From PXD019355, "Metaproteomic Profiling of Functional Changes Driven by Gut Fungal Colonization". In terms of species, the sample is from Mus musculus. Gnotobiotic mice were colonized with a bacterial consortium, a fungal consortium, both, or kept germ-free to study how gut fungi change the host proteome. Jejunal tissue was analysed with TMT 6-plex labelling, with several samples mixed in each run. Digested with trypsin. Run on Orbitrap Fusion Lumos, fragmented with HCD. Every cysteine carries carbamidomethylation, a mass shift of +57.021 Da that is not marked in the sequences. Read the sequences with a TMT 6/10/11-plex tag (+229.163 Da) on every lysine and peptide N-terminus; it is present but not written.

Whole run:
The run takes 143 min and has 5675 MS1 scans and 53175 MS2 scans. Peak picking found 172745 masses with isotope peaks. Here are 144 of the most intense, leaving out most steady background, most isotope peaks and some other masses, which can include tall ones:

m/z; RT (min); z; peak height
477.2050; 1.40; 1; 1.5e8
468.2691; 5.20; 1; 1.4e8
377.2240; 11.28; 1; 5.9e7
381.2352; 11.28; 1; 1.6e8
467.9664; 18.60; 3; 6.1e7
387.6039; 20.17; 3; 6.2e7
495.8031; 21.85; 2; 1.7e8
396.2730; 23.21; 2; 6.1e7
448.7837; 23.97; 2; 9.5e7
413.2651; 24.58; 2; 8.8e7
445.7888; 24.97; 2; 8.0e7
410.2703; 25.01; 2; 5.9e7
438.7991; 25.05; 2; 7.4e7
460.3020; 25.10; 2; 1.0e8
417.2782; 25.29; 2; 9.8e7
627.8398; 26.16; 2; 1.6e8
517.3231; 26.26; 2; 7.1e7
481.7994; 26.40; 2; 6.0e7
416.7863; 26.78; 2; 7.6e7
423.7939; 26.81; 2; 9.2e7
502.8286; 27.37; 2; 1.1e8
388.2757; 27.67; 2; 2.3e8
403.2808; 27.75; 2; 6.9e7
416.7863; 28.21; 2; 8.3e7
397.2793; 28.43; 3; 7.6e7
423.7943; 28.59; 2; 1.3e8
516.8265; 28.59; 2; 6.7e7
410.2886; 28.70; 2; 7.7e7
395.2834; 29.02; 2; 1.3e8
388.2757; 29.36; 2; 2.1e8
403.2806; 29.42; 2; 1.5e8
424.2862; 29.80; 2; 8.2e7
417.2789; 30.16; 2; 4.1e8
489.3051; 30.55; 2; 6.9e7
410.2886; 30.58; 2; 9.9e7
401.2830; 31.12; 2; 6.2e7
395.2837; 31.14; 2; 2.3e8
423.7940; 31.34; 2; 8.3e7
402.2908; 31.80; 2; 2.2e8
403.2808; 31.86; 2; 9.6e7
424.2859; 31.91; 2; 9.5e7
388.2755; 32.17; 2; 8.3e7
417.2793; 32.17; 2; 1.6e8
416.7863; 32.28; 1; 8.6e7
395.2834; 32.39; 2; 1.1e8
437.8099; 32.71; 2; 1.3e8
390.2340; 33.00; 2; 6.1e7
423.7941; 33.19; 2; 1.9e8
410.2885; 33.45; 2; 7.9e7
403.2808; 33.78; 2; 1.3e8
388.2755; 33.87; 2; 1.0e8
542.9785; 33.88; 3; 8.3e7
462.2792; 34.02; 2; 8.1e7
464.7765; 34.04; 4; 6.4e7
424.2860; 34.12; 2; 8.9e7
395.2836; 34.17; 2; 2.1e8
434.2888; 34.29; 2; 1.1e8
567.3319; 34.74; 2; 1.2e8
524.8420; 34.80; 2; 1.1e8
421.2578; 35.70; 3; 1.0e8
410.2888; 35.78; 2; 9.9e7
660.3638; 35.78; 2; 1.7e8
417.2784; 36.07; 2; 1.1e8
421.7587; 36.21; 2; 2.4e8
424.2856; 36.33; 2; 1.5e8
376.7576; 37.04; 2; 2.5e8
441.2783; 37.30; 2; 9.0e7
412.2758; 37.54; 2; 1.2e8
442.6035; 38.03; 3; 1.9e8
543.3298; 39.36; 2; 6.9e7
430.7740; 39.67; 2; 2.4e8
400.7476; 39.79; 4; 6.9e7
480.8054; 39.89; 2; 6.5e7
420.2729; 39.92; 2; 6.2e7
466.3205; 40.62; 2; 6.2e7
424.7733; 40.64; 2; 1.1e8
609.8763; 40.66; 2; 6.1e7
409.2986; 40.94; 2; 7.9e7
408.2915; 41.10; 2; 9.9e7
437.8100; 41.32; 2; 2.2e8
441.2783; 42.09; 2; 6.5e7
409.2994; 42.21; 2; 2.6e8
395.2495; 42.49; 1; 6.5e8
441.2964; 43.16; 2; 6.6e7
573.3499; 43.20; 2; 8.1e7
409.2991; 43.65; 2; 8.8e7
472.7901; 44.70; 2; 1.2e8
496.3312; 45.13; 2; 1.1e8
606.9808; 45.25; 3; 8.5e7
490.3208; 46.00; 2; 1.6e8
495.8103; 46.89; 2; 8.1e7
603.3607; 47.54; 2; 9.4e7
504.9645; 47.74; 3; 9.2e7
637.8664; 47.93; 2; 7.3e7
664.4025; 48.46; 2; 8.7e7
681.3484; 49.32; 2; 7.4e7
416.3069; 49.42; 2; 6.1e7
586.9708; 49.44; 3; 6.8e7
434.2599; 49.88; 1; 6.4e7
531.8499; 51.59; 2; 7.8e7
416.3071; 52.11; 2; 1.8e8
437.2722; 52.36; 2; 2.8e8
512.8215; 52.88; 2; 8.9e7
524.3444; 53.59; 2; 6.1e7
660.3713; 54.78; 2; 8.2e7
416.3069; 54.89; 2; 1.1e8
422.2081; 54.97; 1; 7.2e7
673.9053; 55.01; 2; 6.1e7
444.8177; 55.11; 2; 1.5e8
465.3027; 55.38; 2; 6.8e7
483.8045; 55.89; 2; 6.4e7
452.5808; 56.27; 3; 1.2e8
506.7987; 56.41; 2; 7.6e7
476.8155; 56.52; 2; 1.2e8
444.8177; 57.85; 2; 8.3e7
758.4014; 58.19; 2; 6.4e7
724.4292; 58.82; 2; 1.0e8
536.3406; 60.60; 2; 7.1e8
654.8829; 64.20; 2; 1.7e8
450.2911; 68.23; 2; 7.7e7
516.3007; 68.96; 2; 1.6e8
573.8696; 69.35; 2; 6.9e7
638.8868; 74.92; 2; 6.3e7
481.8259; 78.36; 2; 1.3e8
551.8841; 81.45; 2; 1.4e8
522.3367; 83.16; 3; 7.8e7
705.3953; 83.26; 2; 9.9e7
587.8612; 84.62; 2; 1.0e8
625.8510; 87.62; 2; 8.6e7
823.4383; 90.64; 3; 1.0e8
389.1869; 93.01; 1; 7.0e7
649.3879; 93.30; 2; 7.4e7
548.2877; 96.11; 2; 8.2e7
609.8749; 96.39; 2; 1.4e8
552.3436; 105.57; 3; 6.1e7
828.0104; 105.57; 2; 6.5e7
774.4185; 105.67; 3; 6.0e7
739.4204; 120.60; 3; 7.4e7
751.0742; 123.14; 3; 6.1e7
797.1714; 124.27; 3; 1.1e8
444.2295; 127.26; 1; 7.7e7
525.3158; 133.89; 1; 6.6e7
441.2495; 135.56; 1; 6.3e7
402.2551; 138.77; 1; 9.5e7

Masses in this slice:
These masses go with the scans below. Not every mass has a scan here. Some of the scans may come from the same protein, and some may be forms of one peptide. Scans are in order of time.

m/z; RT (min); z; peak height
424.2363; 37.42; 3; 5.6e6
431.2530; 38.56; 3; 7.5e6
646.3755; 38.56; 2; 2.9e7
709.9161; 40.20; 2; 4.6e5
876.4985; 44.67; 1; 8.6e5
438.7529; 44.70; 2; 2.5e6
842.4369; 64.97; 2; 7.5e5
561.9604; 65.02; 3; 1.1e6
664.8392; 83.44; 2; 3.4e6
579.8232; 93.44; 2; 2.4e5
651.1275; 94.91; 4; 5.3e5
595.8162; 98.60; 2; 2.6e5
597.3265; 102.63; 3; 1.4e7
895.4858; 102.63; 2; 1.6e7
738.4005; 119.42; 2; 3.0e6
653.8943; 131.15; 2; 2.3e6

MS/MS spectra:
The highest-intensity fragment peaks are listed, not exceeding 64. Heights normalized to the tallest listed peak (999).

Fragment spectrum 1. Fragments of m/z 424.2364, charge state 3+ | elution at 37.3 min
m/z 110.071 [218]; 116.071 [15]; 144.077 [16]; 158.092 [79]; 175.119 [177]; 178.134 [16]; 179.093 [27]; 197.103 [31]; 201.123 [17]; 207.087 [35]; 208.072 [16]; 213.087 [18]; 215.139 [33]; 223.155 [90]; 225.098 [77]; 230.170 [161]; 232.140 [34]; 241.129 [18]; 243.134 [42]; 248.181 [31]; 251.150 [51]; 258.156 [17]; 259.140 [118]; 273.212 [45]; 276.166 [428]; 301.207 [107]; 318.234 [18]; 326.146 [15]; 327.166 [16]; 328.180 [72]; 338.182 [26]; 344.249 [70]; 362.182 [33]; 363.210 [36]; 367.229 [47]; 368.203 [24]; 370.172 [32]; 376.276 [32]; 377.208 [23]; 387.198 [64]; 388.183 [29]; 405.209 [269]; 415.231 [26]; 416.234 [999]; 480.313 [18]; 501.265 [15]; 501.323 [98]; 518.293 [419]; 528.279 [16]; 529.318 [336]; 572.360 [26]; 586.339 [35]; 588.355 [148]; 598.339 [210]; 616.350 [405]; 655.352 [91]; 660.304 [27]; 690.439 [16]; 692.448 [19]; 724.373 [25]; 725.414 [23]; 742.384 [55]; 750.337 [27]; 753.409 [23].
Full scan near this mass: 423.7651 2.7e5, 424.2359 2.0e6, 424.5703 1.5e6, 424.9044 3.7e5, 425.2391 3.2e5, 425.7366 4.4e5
Peak identities: 175.119: y1 +R, 276.166: y2 +T, 405.209: y3 +E, 518.293: y4 +I, 655.352: y5 +H, 328.180: y5²⁺, 742.384: y6 +S, 301.207: b1 +A, 416.234: b2 +D, 529.318: b3 +L, 616.350: b4 +S, 753.409: b5 +H, 377.208: b5²⁺, 158.092: y1-NH3, 258.156: y2-H2O, 259.140: y2-NH3, 387.198: y3-H2O, 388.183: y3-NH3, 501.265: y4-NH3, 724.373: y6-H2O, 598.339: b4-H2O, 368.203: b5-H2O²⁺, 273.212: a1, 501.323: a3, 588.355: a4, 725.414: a5, 197.103: int(SH-CO), 201.123: int(LS), 207.087: int(SH-H2O), 215.139: int(IE-CO), 223.155: int(HI-CO), 225.098: int(SH), 243.134: int(IE), 251.150: int(HI), 338.182: int(LSH), 110.071: imm H, 230.170: cleaved tag
Peptide candidates:
1) ADLSHIETR (prob. 0.99)
From: Malate dehydrogenase, mitochondrial (Mdh2, P08249)

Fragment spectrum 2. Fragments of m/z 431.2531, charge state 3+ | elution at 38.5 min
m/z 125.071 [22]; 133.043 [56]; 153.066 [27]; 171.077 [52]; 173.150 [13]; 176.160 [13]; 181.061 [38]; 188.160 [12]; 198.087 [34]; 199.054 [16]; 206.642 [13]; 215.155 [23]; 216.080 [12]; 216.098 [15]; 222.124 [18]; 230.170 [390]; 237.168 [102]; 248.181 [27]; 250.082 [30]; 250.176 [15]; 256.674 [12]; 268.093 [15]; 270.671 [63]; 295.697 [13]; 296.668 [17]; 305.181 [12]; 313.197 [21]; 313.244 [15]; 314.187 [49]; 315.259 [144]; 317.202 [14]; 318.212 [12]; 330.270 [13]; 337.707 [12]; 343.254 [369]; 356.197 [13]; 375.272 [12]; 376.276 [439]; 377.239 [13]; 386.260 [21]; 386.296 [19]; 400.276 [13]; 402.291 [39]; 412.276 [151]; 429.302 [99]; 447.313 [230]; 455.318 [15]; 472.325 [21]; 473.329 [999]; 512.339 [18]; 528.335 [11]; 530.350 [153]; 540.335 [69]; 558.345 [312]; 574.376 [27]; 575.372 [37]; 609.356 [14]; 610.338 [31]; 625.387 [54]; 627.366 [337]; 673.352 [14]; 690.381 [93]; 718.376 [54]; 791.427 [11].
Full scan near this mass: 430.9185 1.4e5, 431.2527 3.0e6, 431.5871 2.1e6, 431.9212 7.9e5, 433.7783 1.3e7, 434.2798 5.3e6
Peak identities: 376.276: y1 +K, 473.329: y2 +P, 237.168: y2²⁺, 574.376: y3 +T, 343.254: b1 +I, 558.345: b3 +SQ, 718.376: b4 +C, 455.318: y2-H2O, 412.276: b2-H2O, 540.335: b3-H2O, 315.259: a1, 402.291: a2, 530.350: a3, 690.381: a4, 198.087: int(SQ-H2O), 216.098: int(SQ), 133.043: imm C(cam), 230.170: cleaved tag
Peptide candidates:
1) ISQCTPK (prob. 0.95)
From: Malate dehydrogenase, mitochondrial (Mdh2, P08249)

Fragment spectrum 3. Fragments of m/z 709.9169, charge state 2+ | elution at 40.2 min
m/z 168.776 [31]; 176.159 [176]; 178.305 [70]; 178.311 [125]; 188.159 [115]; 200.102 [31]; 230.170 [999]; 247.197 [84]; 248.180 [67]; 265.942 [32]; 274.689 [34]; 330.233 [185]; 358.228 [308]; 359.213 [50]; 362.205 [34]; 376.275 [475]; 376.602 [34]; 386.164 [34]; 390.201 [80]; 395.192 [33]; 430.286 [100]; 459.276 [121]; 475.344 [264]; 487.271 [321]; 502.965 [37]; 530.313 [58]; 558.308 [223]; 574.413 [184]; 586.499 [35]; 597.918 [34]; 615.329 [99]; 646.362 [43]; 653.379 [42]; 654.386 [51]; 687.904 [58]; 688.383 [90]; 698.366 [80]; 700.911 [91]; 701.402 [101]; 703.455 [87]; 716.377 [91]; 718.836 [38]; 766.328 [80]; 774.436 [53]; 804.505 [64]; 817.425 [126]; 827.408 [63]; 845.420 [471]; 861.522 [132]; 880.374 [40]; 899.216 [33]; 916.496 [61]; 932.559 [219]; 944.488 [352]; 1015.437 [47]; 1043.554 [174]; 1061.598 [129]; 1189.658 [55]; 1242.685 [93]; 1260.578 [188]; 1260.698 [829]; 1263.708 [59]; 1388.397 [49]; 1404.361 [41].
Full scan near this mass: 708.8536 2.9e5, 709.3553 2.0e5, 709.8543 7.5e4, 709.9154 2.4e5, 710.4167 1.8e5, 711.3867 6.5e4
Peak identities: 376.275: y1 +K, 475.344: y2 +V, 574.413: y3 +V, 703.455: y4 +E, 804.505: y5 +T, 861.522: y6 +G, 932.559: y7 +A, 1061.598: y8 +E, 358.228: b1 +Q, 487.271: b2 +E, 558.308: b3 +A, 615.329: b4 +G, 716.377: b5 +T, 845.420: b6 +E, 944.488: b7 +V, 1043.554: b8 +V, 698.366: b5-H2O, 827.408: b6-H2O, 330.233: a1, 459.276: a2, 530.313: a3, 688.383: a5, 817.425: a6, 916.496: a7, 700.911: precursor-H2O²⁺, 701.402: precursor-NH3²⁺, 230.170: cleaved tag
Peptide candidates:
1) QEAGTEVVK (prob. 0.99)
From: Malate dehydrogenase, mitochondrial (Mdh2, P08249)

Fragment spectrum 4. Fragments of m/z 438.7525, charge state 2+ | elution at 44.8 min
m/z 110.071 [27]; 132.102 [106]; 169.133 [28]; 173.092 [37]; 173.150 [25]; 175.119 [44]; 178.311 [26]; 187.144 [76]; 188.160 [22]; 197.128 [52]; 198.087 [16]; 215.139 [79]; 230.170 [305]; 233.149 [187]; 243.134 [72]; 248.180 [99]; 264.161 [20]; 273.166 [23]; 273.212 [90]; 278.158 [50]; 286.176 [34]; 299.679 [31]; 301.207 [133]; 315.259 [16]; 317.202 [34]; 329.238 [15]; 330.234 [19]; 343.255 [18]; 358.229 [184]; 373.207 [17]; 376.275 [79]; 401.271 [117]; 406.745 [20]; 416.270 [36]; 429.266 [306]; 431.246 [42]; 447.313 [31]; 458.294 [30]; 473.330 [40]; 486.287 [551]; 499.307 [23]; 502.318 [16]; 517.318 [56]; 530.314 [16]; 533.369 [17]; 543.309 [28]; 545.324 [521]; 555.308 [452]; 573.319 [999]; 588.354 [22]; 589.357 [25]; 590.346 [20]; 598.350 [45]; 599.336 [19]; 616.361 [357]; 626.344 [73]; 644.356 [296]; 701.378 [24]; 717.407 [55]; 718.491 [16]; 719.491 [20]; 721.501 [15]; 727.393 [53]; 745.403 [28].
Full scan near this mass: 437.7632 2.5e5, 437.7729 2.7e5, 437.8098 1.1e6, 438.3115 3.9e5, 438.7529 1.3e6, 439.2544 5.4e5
Peak identities: 132.102: y1 +L, 233.149: y2 +T, 301.207: b1 +A, 358.229: b2 +G, 429.266: b3 +A, 486.287: b4 +G, 573.319: b5 +S, 644.356: b6 +A, 745.403: b7 +T, 215.139: y2-H2O, 286.176: y3-H2O, 373.207: y4-H2O, 555.308: b5-H2O, 626.344: b6-H2O, 727.393: b7-H2O, 273.212: a1, 330.234: a2, 401.271: a3, 458.294: a4, 545.324: a5, 616.361: a6, 717.407: a7, 173.092: int(AT), 230.170: cleaved tag
Peptide candidates:
1) AGAGSATL (prob. 0.99)
From: Malate dehydrogenase, mitochondrial (Mdh2, P08249)

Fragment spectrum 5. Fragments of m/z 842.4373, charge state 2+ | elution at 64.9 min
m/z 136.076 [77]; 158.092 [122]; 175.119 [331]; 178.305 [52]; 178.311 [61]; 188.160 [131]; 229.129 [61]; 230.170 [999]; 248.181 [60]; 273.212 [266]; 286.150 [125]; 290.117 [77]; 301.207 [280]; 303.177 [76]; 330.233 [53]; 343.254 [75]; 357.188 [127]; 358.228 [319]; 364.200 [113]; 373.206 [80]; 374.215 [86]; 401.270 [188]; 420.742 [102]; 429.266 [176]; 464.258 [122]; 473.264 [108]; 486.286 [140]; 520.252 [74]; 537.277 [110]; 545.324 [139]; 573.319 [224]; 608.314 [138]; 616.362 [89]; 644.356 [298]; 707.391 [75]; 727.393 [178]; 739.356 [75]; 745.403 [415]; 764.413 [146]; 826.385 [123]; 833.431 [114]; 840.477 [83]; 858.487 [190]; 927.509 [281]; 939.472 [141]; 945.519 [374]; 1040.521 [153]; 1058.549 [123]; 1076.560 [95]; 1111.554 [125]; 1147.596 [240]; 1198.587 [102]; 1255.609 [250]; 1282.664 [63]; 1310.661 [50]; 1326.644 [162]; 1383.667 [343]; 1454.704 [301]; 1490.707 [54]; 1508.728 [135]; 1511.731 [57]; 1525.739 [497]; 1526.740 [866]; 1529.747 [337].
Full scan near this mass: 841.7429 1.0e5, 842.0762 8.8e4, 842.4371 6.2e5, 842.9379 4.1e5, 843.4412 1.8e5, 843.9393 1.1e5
Relative to scan 4, this peptide measures about 807.37 Da heavier. Shared peaks include scan 4's b1, b2, b3, b4, b5, b6 and b7. Shifted by that mass: scan 4's y1 to 939.472 (y9 here), y2 to 1040.521 (y10 here).
Peak identities: 175.119: y1 +R, 303.177: y3 +GA, 374.215: y4 +A, 537.277: y5 +Y, 608.314: y6 +A, 739.356: y7 +M, 826.385: y8 +S, 939.472: y9 +L, 1040.521: y10 +T, 1111.554: y11 +A, 1198.587: y12 +S, 1255.609: y13 +G, 1326.644: y14 +A, 1383.667: y15 +G, 301.207: b1 +A, 358.228: b2 +G, 429.266: b3 +A, 486.286: b4 +G, 573.319: b5 +S, 644.356: b6 +A, 745.403: b7 +T, 858.487: b8 +L, 945.519: b9 +S, 1076.560: b10 +M, 1147.596: b11 +A, 1310.661: b12 +Y, 158.092: y1-NH3, 229.129: y2-NH3, 286.150: y3-NH3, 357.188: y4-NH3, 520.252: y5-NH3, 727.393: b7-H2O, 840.477: b8-H2O, 927.509: b9-H2O, 1058.549: b10-H2O, 273.212: a1, 330.233: a2, 401.270: a3, 545.324: a5, 616.362: a6, 1282.664: a12, 833.431: precursor-H2O²⁺, 290.117: int(SMA), 373.206: int(SATL), 136.076: imm Y, 230.170: cleaved tag
Peptide candidates:
1) AGAGSATLSMAYAGAR (prob. 0.99)
From: Malate dehydrogenase, mitochondrial (Mdh2, P08249)

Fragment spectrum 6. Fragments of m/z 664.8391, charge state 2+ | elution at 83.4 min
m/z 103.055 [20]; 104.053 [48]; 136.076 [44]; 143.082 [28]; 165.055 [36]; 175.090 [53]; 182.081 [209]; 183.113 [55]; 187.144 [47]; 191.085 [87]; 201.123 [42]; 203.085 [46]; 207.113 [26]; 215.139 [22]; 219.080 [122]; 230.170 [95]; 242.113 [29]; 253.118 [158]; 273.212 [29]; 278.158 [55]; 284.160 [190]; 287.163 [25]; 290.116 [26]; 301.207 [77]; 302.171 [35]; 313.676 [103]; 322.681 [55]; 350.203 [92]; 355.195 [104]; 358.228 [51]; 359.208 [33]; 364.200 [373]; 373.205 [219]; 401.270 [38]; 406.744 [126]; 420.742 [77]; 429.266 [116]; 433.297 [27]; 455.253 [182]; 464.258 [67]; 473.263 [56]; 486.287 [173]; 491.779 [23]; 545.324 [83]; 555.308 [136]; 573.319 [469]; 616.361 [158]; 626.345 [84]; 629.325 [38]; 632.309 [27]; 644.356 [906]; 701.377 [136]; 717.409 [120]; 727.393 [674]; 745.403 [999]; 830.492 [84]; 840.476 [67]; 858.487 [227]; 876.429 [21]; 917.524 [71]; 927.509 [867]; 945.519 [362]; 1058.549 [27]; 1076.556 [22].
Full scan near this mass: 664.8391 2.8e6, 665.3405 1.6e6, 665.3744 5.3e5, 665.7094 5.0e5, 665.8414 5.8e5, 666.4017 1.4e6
Relative to scan 5, this peptide measures about 355.20 Da lighter. Recurring here: that scan's b3, b4, b5, b6, b7, b8, b9 and b10. Moved by the same mass: scan 5's y5 to 182.081 (y1 here), y6 to 253.118 (y2 here).
Peak identities: 182.081: y1 +Y, 253.118: y2 +A, 301.207: b1 +A, 358.228: b2 +G, 429.266: b3 +A, 486.287: b4 +G, 573.319: b5 +S, 644.356: b6 +A, 745.403: b7 +T, 858.487: b8 +L, 945.519: b9 +S, 1076.556: b10 +M, 555.308: b5-H2O, 626.345: b6-H2O, 727.393: b7-H2O, 840.476: b8-H2O, 927.509: b9-H2O, 1058.549: b10-H2O, 273.212: a1, 401.270: a3, 545.324: a5, 616.361: a6, 717.409: a7, 830.492: a8, 917.524: a9, 175.090: int(MA-CO), 183.113: int(LS-H2O), 187.144: int(TL-CO), 191.085: int(SM-CO), 201.123: int(LS), 203.085: int(MA), 215.139: int(TL), 219.080: int(SM), 284.160: int(TLS-H2O), 290.116: int(SMA), 302.171: int(TLS), 373.205: int(SATL), 104.053: imm M, 136.076: imm Y, 230.170: cleaved tag
Peptide candidates:
1) AGAGSATLSMAY (prob. 0.99)
From: Malate dehydrogenase, mitochondrial (Mdh2, P08249)

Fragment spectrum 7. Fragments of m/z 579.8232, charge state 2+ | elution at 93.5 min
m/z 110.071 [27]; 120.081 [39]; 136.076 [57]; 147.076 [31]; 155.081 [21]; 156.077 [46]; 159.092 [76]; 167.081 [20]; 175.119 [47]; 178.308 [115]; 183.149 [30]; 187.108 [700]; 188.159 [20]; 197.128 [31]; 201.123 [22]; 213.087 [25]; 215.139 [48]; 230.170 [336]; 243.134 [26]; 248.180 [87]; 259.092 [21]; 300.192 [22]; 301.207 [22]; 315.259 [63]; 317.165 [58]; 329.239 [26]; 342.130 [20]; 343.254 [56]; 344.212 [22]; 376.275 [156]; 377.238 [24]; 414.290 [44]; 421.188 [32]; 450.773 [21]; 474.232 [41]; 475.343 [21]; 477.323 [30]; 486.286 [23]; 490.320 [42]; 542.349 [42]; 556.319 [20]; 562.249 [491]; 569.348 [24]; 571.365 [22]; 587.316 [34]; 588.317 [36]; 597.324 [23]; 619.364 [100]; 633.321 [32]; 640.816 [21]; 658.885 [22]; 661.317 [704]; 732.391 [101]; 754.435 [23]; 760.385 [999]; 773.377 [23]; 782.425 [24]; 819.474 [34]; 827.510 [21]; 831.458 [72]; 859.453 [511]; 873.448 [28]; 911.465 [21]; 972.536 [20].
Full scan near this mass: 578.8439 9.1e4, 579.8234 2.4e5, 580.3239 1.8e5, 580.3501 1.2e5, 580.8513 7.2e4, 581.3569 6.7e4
Peak identities: 187.108: y2 +PA, 300.192: y3 +I, 562.249: b3 +GCD, 661.317: b4 +V, 760.385: b5 +V, 859.453: b6 +V, 972.536: b7 +I, 633.321: a4, 732.391: a5, 831.458: a6, 230.170: cleaved tag
Peptide candidates:
1) GCDVVVIPA (prob. 0.95)
From: Malate dehydrogenase, mitochondrial (Mdh2, P08249)

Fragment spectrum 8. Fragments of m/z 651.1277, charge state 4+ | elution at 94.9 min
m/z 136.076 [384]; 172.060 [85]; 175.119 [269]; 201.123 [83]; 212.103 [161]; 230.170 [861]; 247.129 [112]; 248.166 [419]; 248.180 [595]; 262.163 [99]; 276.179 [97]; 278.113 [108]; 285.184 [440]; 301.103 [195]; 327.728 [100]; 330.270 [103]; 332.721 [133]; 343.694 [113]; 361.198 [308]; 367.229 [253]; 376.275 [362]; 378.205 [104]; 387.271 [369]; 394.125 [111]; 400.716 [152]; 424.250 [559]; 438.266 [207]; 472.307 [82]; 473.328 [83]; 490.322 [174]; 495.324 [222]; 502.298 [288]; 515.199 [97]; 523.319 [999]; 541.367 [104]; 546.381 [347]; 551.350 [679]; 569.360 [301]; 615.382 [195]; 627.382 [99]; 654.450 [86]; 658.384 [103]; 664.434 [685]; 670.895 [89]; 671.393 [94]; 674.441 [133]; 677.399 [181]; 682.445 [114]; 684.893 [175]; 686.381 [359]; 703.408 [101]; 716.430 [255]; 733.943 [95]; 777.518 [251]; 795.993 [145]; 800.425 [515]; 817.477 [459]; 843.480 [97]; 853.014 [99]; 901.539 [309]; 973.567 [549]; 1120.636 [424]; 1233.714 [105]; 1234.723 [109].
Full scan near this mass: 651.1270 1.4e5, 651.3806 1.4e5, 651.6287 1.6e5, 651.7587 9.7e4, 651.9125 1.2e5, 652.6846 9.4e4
Peak identities: 175.119: y1 +R, 387.271: y3 +IV, 502.298: y4 +D, 615.382: y5 +L, 716.430: y6 +T, 817.477: y7 +T, 973.567: y9 +GV, 1120.636: y10 +F, 1233.714: y11 +I, 795.993: y12²⁺ +K, 853.014: y13²⁺ +N, 901.539: y14²⁺ +P, 367.229: b1 +H, 424.250: b2 +G, 523.319: b3 +V, 262.163: b3²⁺, 686.381: b4 +Y, 343.694: b4²⁺, 800.425: b5 +N, 400.716: b5²⁺, 684.893: b8²⁺ +PNK, 843.480: b11²⁺ +IFG, 495.324: a3, 658.384: a4, 201.123: int(VT), 212.103: int(NP), 278.113: int(YN), 472.307: int(NK), 569.360: int(PNK), 682.445: int(PNKI), 136.076: imm Y, 230.170: cleaved tag, 1234.723: y11 iso1
Peptide candidates:
1) HGVYNPNKIFGVTTLDIVR (prob. 0.99)
From: Malate dehydrogenase, mitochondrial (Mdh2, P08249)

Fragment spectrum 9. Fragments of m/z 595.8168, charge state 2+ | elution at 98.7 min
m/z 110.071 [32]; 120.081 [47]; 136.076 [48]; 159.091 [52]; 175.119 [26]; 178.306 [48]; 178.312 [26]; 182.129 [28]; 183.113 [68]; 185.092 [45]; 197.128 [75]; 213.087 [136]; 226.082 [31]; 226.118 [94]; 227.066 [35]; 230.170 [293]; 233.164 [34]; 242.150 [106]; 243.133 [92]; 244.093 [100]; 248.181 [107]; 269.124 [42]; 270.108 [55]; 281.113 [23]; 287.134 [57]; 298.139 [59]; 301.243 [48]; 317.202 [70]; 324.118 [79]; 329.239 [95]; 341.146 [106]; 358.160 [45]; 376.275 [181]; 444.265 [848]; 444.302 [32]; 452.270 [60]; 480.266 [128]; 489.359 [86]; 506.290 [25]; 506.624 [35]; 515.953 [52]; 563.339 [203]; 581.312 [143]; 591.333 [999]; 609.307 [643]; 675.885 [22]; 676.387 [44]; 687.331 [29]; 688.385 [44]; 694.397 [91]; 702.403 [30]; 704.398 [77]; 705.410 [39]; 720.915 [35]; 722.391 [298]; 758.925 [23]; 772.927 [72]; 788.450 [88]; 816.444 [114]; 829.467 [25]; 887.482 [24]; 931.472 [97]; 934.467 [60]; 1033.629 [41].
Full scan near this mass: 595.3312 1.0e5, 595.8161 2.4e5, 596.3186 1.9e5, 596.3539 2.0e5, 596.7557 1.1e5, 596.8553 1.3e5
Peak identities: 329.239: b1 +V, 444.265: b2 +D, 591.333: b3 +F, 688.385: b4 +P, 816.444: b5 +Q, 931.472: b6 +D, 242.150: y2-H2O, 243.133: y2-NH3, 358.160: y3-NH3, 301.243: a1, 563.339: a3, 788.450: a5, 341.146: int(PQD), 120.081: imm F, 230.170: cleaved tag
Peptide candidates:
1) VDFPQDQL (prob. 0.98)
From: Malate dehydrogenase, mitochondrial (Mdh2, P08249)

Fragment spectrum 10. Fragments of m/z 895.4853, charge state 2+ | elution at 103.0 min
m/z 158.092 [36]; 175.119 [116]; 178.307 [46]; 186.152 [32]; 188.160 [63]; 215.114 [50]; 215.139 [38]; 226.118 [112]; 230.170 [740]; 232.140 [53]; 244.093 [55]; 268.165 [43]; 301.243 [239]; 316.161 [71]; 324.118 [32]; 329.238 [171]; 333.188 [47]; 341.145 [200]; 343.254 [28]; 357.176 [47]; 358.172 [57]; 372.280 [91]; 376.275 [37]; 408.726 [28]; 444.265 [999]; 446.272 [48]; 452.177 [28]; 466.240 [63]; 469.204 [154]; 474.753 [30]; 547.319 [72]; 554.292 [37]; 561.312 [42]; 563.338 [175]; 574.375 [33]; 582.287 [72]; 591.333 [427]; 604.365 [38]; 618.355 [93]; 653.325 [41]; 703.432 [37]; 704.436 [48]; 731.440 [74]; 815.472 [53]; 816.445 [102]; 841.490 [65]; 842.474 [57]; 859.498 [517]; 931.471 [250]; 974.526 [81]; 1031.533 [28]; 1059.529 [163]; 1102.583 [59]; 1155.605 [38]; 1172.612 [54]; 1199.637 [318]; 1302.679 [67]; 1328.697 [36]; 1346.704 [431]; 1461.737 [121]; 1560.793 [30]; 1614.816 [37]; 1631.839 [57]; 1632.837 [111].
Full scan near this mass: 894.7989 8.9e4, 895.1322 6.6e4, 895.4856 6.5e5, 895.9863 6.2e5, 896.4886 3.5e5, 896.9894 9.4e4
Compared with scan 9, the neutral mass is about 599.34 Da heavier. Recurring here: that scan's b1, b2, b3, b5 and b6.
Peak identities: 175.119: y1 +R, 232.140: y2 +G, 333.188: y3 +T, 446.272: y4 +L, 547.319: y5 +T, 618.355: y6 +A, 731.440: y7 +L, 859.498: y8 +Q, 974.526: y9 +D, 1102.583: y10 +Q, 1199.637: y11 +P, 1346.704: y12 +F, 1461.737: y13 +D, 329.238: b1 +V, 444.265: b2 +D, 591.333: b3 +F, 816.445: b5 +PQ, 931.471: b6 +D, 1059.529: b7 +Q, 1172.612: b8 +L, 158.092: y1-NH3, 215.114: y2-NH3, 316.161: y3-NH3, 841.490: y8-H2O, 842.474: y8-NH3, 1328.697: y12-H2O, 301.243: a1, 563.338: a3, 1031.533: a7, 215.139: int(TL), 226.118: int(PQ), 244.093: int(QD), 341.145: int(PQD), 357.176: int(DQL), 469.204: int(PQDQ), 582.287: int(PQDQL), 653.325: int(PQDQLA), 230.170: cleaved tag
Peptide candidates:
1) VDFPQDQLATLTGR (prob. 0.99)
From: Malate dehydrogenase, mitochondrial (Mdh2, P08249)

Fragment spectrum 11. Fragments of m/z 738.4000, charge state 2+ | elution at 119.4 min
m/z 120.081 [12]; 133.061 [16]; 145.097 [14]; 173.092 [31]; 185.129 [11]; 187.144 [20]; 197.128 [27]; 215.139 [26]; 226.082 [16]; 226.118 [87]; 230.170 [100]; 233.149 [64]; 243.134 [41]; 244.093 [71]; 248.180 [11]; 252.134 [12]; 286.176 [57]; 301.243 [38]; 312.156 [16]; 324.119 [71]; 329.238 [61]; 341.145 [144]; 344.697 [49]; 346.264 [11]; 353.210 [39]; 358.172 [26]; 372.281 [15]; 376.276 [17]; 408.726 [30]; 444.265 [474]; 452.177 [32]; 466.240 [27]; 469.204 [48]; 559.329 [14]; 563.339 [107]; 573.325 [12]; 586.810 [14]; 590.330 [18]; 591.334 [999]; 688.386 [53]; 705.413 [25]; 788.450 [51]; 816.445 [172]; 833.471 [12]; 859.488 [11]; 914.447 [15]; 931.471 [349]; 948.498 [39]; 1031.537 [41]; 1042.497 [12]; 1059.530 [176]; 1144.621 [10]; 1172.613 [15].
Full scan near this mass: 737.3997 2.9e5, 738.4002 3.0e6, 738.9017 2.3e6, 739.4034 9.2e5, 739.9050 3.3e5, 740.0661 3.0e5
Compared with scan 9, the neutral mass is about 285.17 Da heavier. The peaks in common include scan 9's b1, b2, b3, b4, b5 and b6.
Peak identities: 233.149: y2 +TL, 329.238: b1 +V, 444.265: b2 +D, 591.334: b3 +F, 688.386: b4 +P, 816.445: b5 +Q, 931.471: b6 +D, 1059.530: b7 +Q, 1172.613: b8 +L, 215.139: y2-H2O, 286.176: y3-H2O, 573.325: b3-H2O, 914.447: b6-NH3, 1042.497: b7-NH3, 301.243: a1, 563.339: a3, 788.450: a5, 1031.537: a7, 1144.621: a8, 145.097: int(AT-CO), 173.092: int(AT), 185.129: int(LA), 226.118: int(PQ), 244.093: int(QD), 341.145: int(PQD), 469.204: int(PQDQ), 120.081: imm F, 230.170: cleaved tag
Peptide candidates:
1) VDFPQDQLATL (prob. 0.99)
From: Malate dehydrogenase, mitochondrial (Mdh2, P08249)

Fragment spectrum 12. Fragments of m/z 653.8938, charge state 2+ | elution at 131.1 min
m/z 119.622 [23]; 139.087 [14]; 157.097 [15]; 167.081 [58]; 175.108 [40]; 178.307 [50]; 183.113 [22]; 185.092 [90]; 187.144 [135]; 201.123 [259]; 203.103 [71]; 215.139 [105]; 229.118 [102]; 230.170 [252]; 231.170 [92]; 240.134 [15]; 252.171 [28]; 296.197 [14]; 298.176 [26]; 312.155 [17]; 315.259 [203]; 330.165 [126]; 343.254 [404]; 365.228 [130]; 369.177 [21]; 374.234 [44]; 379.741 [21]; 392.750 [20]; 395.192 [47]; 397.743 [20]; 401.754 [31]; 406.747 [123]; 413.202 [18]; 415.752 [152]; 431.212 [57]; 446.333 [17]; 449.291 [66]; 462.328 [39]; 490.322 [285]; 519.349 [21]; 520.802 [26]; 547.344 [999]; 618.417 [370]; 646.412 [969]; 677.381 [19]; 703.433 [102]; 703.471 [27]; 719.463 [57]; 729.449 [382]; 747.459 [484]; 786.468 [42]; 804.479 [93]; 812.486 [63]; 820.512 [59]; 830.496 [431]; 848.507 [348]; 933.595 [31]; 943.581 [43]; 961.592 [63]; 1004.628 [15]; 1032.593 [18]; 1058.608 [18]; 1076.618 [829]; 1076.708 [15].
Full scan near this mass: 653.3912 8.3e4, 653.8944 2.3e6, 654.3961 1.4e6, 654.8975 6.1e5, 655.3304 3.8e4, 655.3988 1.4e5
Peak identities: 231.170: y2 +IV, 343.254: b1 +I, 490.322: b2 +F, 547.344: b3 +G, 646.412: b4 +V, 747.459: b5 +T, 848.507: b6 +T, 961.592: b7 +L, 1076.618: b8 +D, 729.449: b5-H2O, 830.496: b6-H2O, 943.581: b7-H2O, 1058.608: b8-H2O, 315.259: a1, 462.328: a2, 519.349: a3, 618.417: a4, 719.463: a5, 820.512: a6, 933.595: a7, 157.097: int(GV), 175.108: int(TT-CO), 183.113: int(VT-H2O), 185.092: int(TT-H2O), 187.144: int(TL-CO), 201.123: int(VT), 203.103: int(TT), 215.139: int(TL), 229.118: int(LD), 312.155: int(TLD-H2O), 330.165: int(TLD), 431.212: int(TTLD), 230.170: cleaved tag
Peptide candidates:
1) IFGVTTLDIV (prob. 0.99)
From: Malate dehydrogenase, mitochondrial (Mdh2, P08249)

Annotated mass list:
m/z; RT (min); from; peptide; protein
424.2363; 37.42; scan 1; ADLSHIETR; Mdh2
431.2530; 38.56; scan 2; ISQCTPK; Mdh2
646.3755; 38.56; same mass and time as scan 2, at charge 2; ISQCTPK; Mdh2
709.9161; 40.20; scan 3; QEAGTEVVK; Mdh2
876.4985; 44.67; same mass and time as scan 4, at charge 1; AGAGSATL; Mdh2
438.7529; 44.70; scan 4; AGAGSATL; Mdh2
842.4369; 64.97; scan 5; AGAGSATLSMAYAGAR; Mdh2
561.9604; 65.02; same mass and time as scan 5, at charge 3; AGAGSATLSMAYAGAR; Mdh2
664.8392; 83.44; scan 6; AGAGSATLSMAY; Mdh2
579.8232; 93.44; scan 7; GCDVVVIPA; Mdh2
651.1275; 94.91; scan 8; HGVYNPNKIFGVTTLDIVR; Mdh2
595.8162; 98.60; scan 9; VDFPQDQL; Mdh2
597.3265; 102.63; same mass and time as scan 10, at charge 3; VDFPQDQLATLTGR; Mdh2
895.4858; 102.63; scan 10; VDFPQDQLATLTGR; Mdh2
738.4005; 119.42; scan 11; VDFPQDQLATL; Mdh2
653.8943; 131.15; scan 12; IFGVTTLDIV; Mdh2

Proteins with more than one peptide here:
- Scans 1, 2, 3, 4, 5, 6, 7, 8, 9, 10, 11 and 12: 12 peptides of Malate dehydrogenase, mitochondrial (Mdh2, P08249). These scans cover residues 66-74, 92-100, 158-176, 209-229, 231-239 and 242-257 of its 338 residues.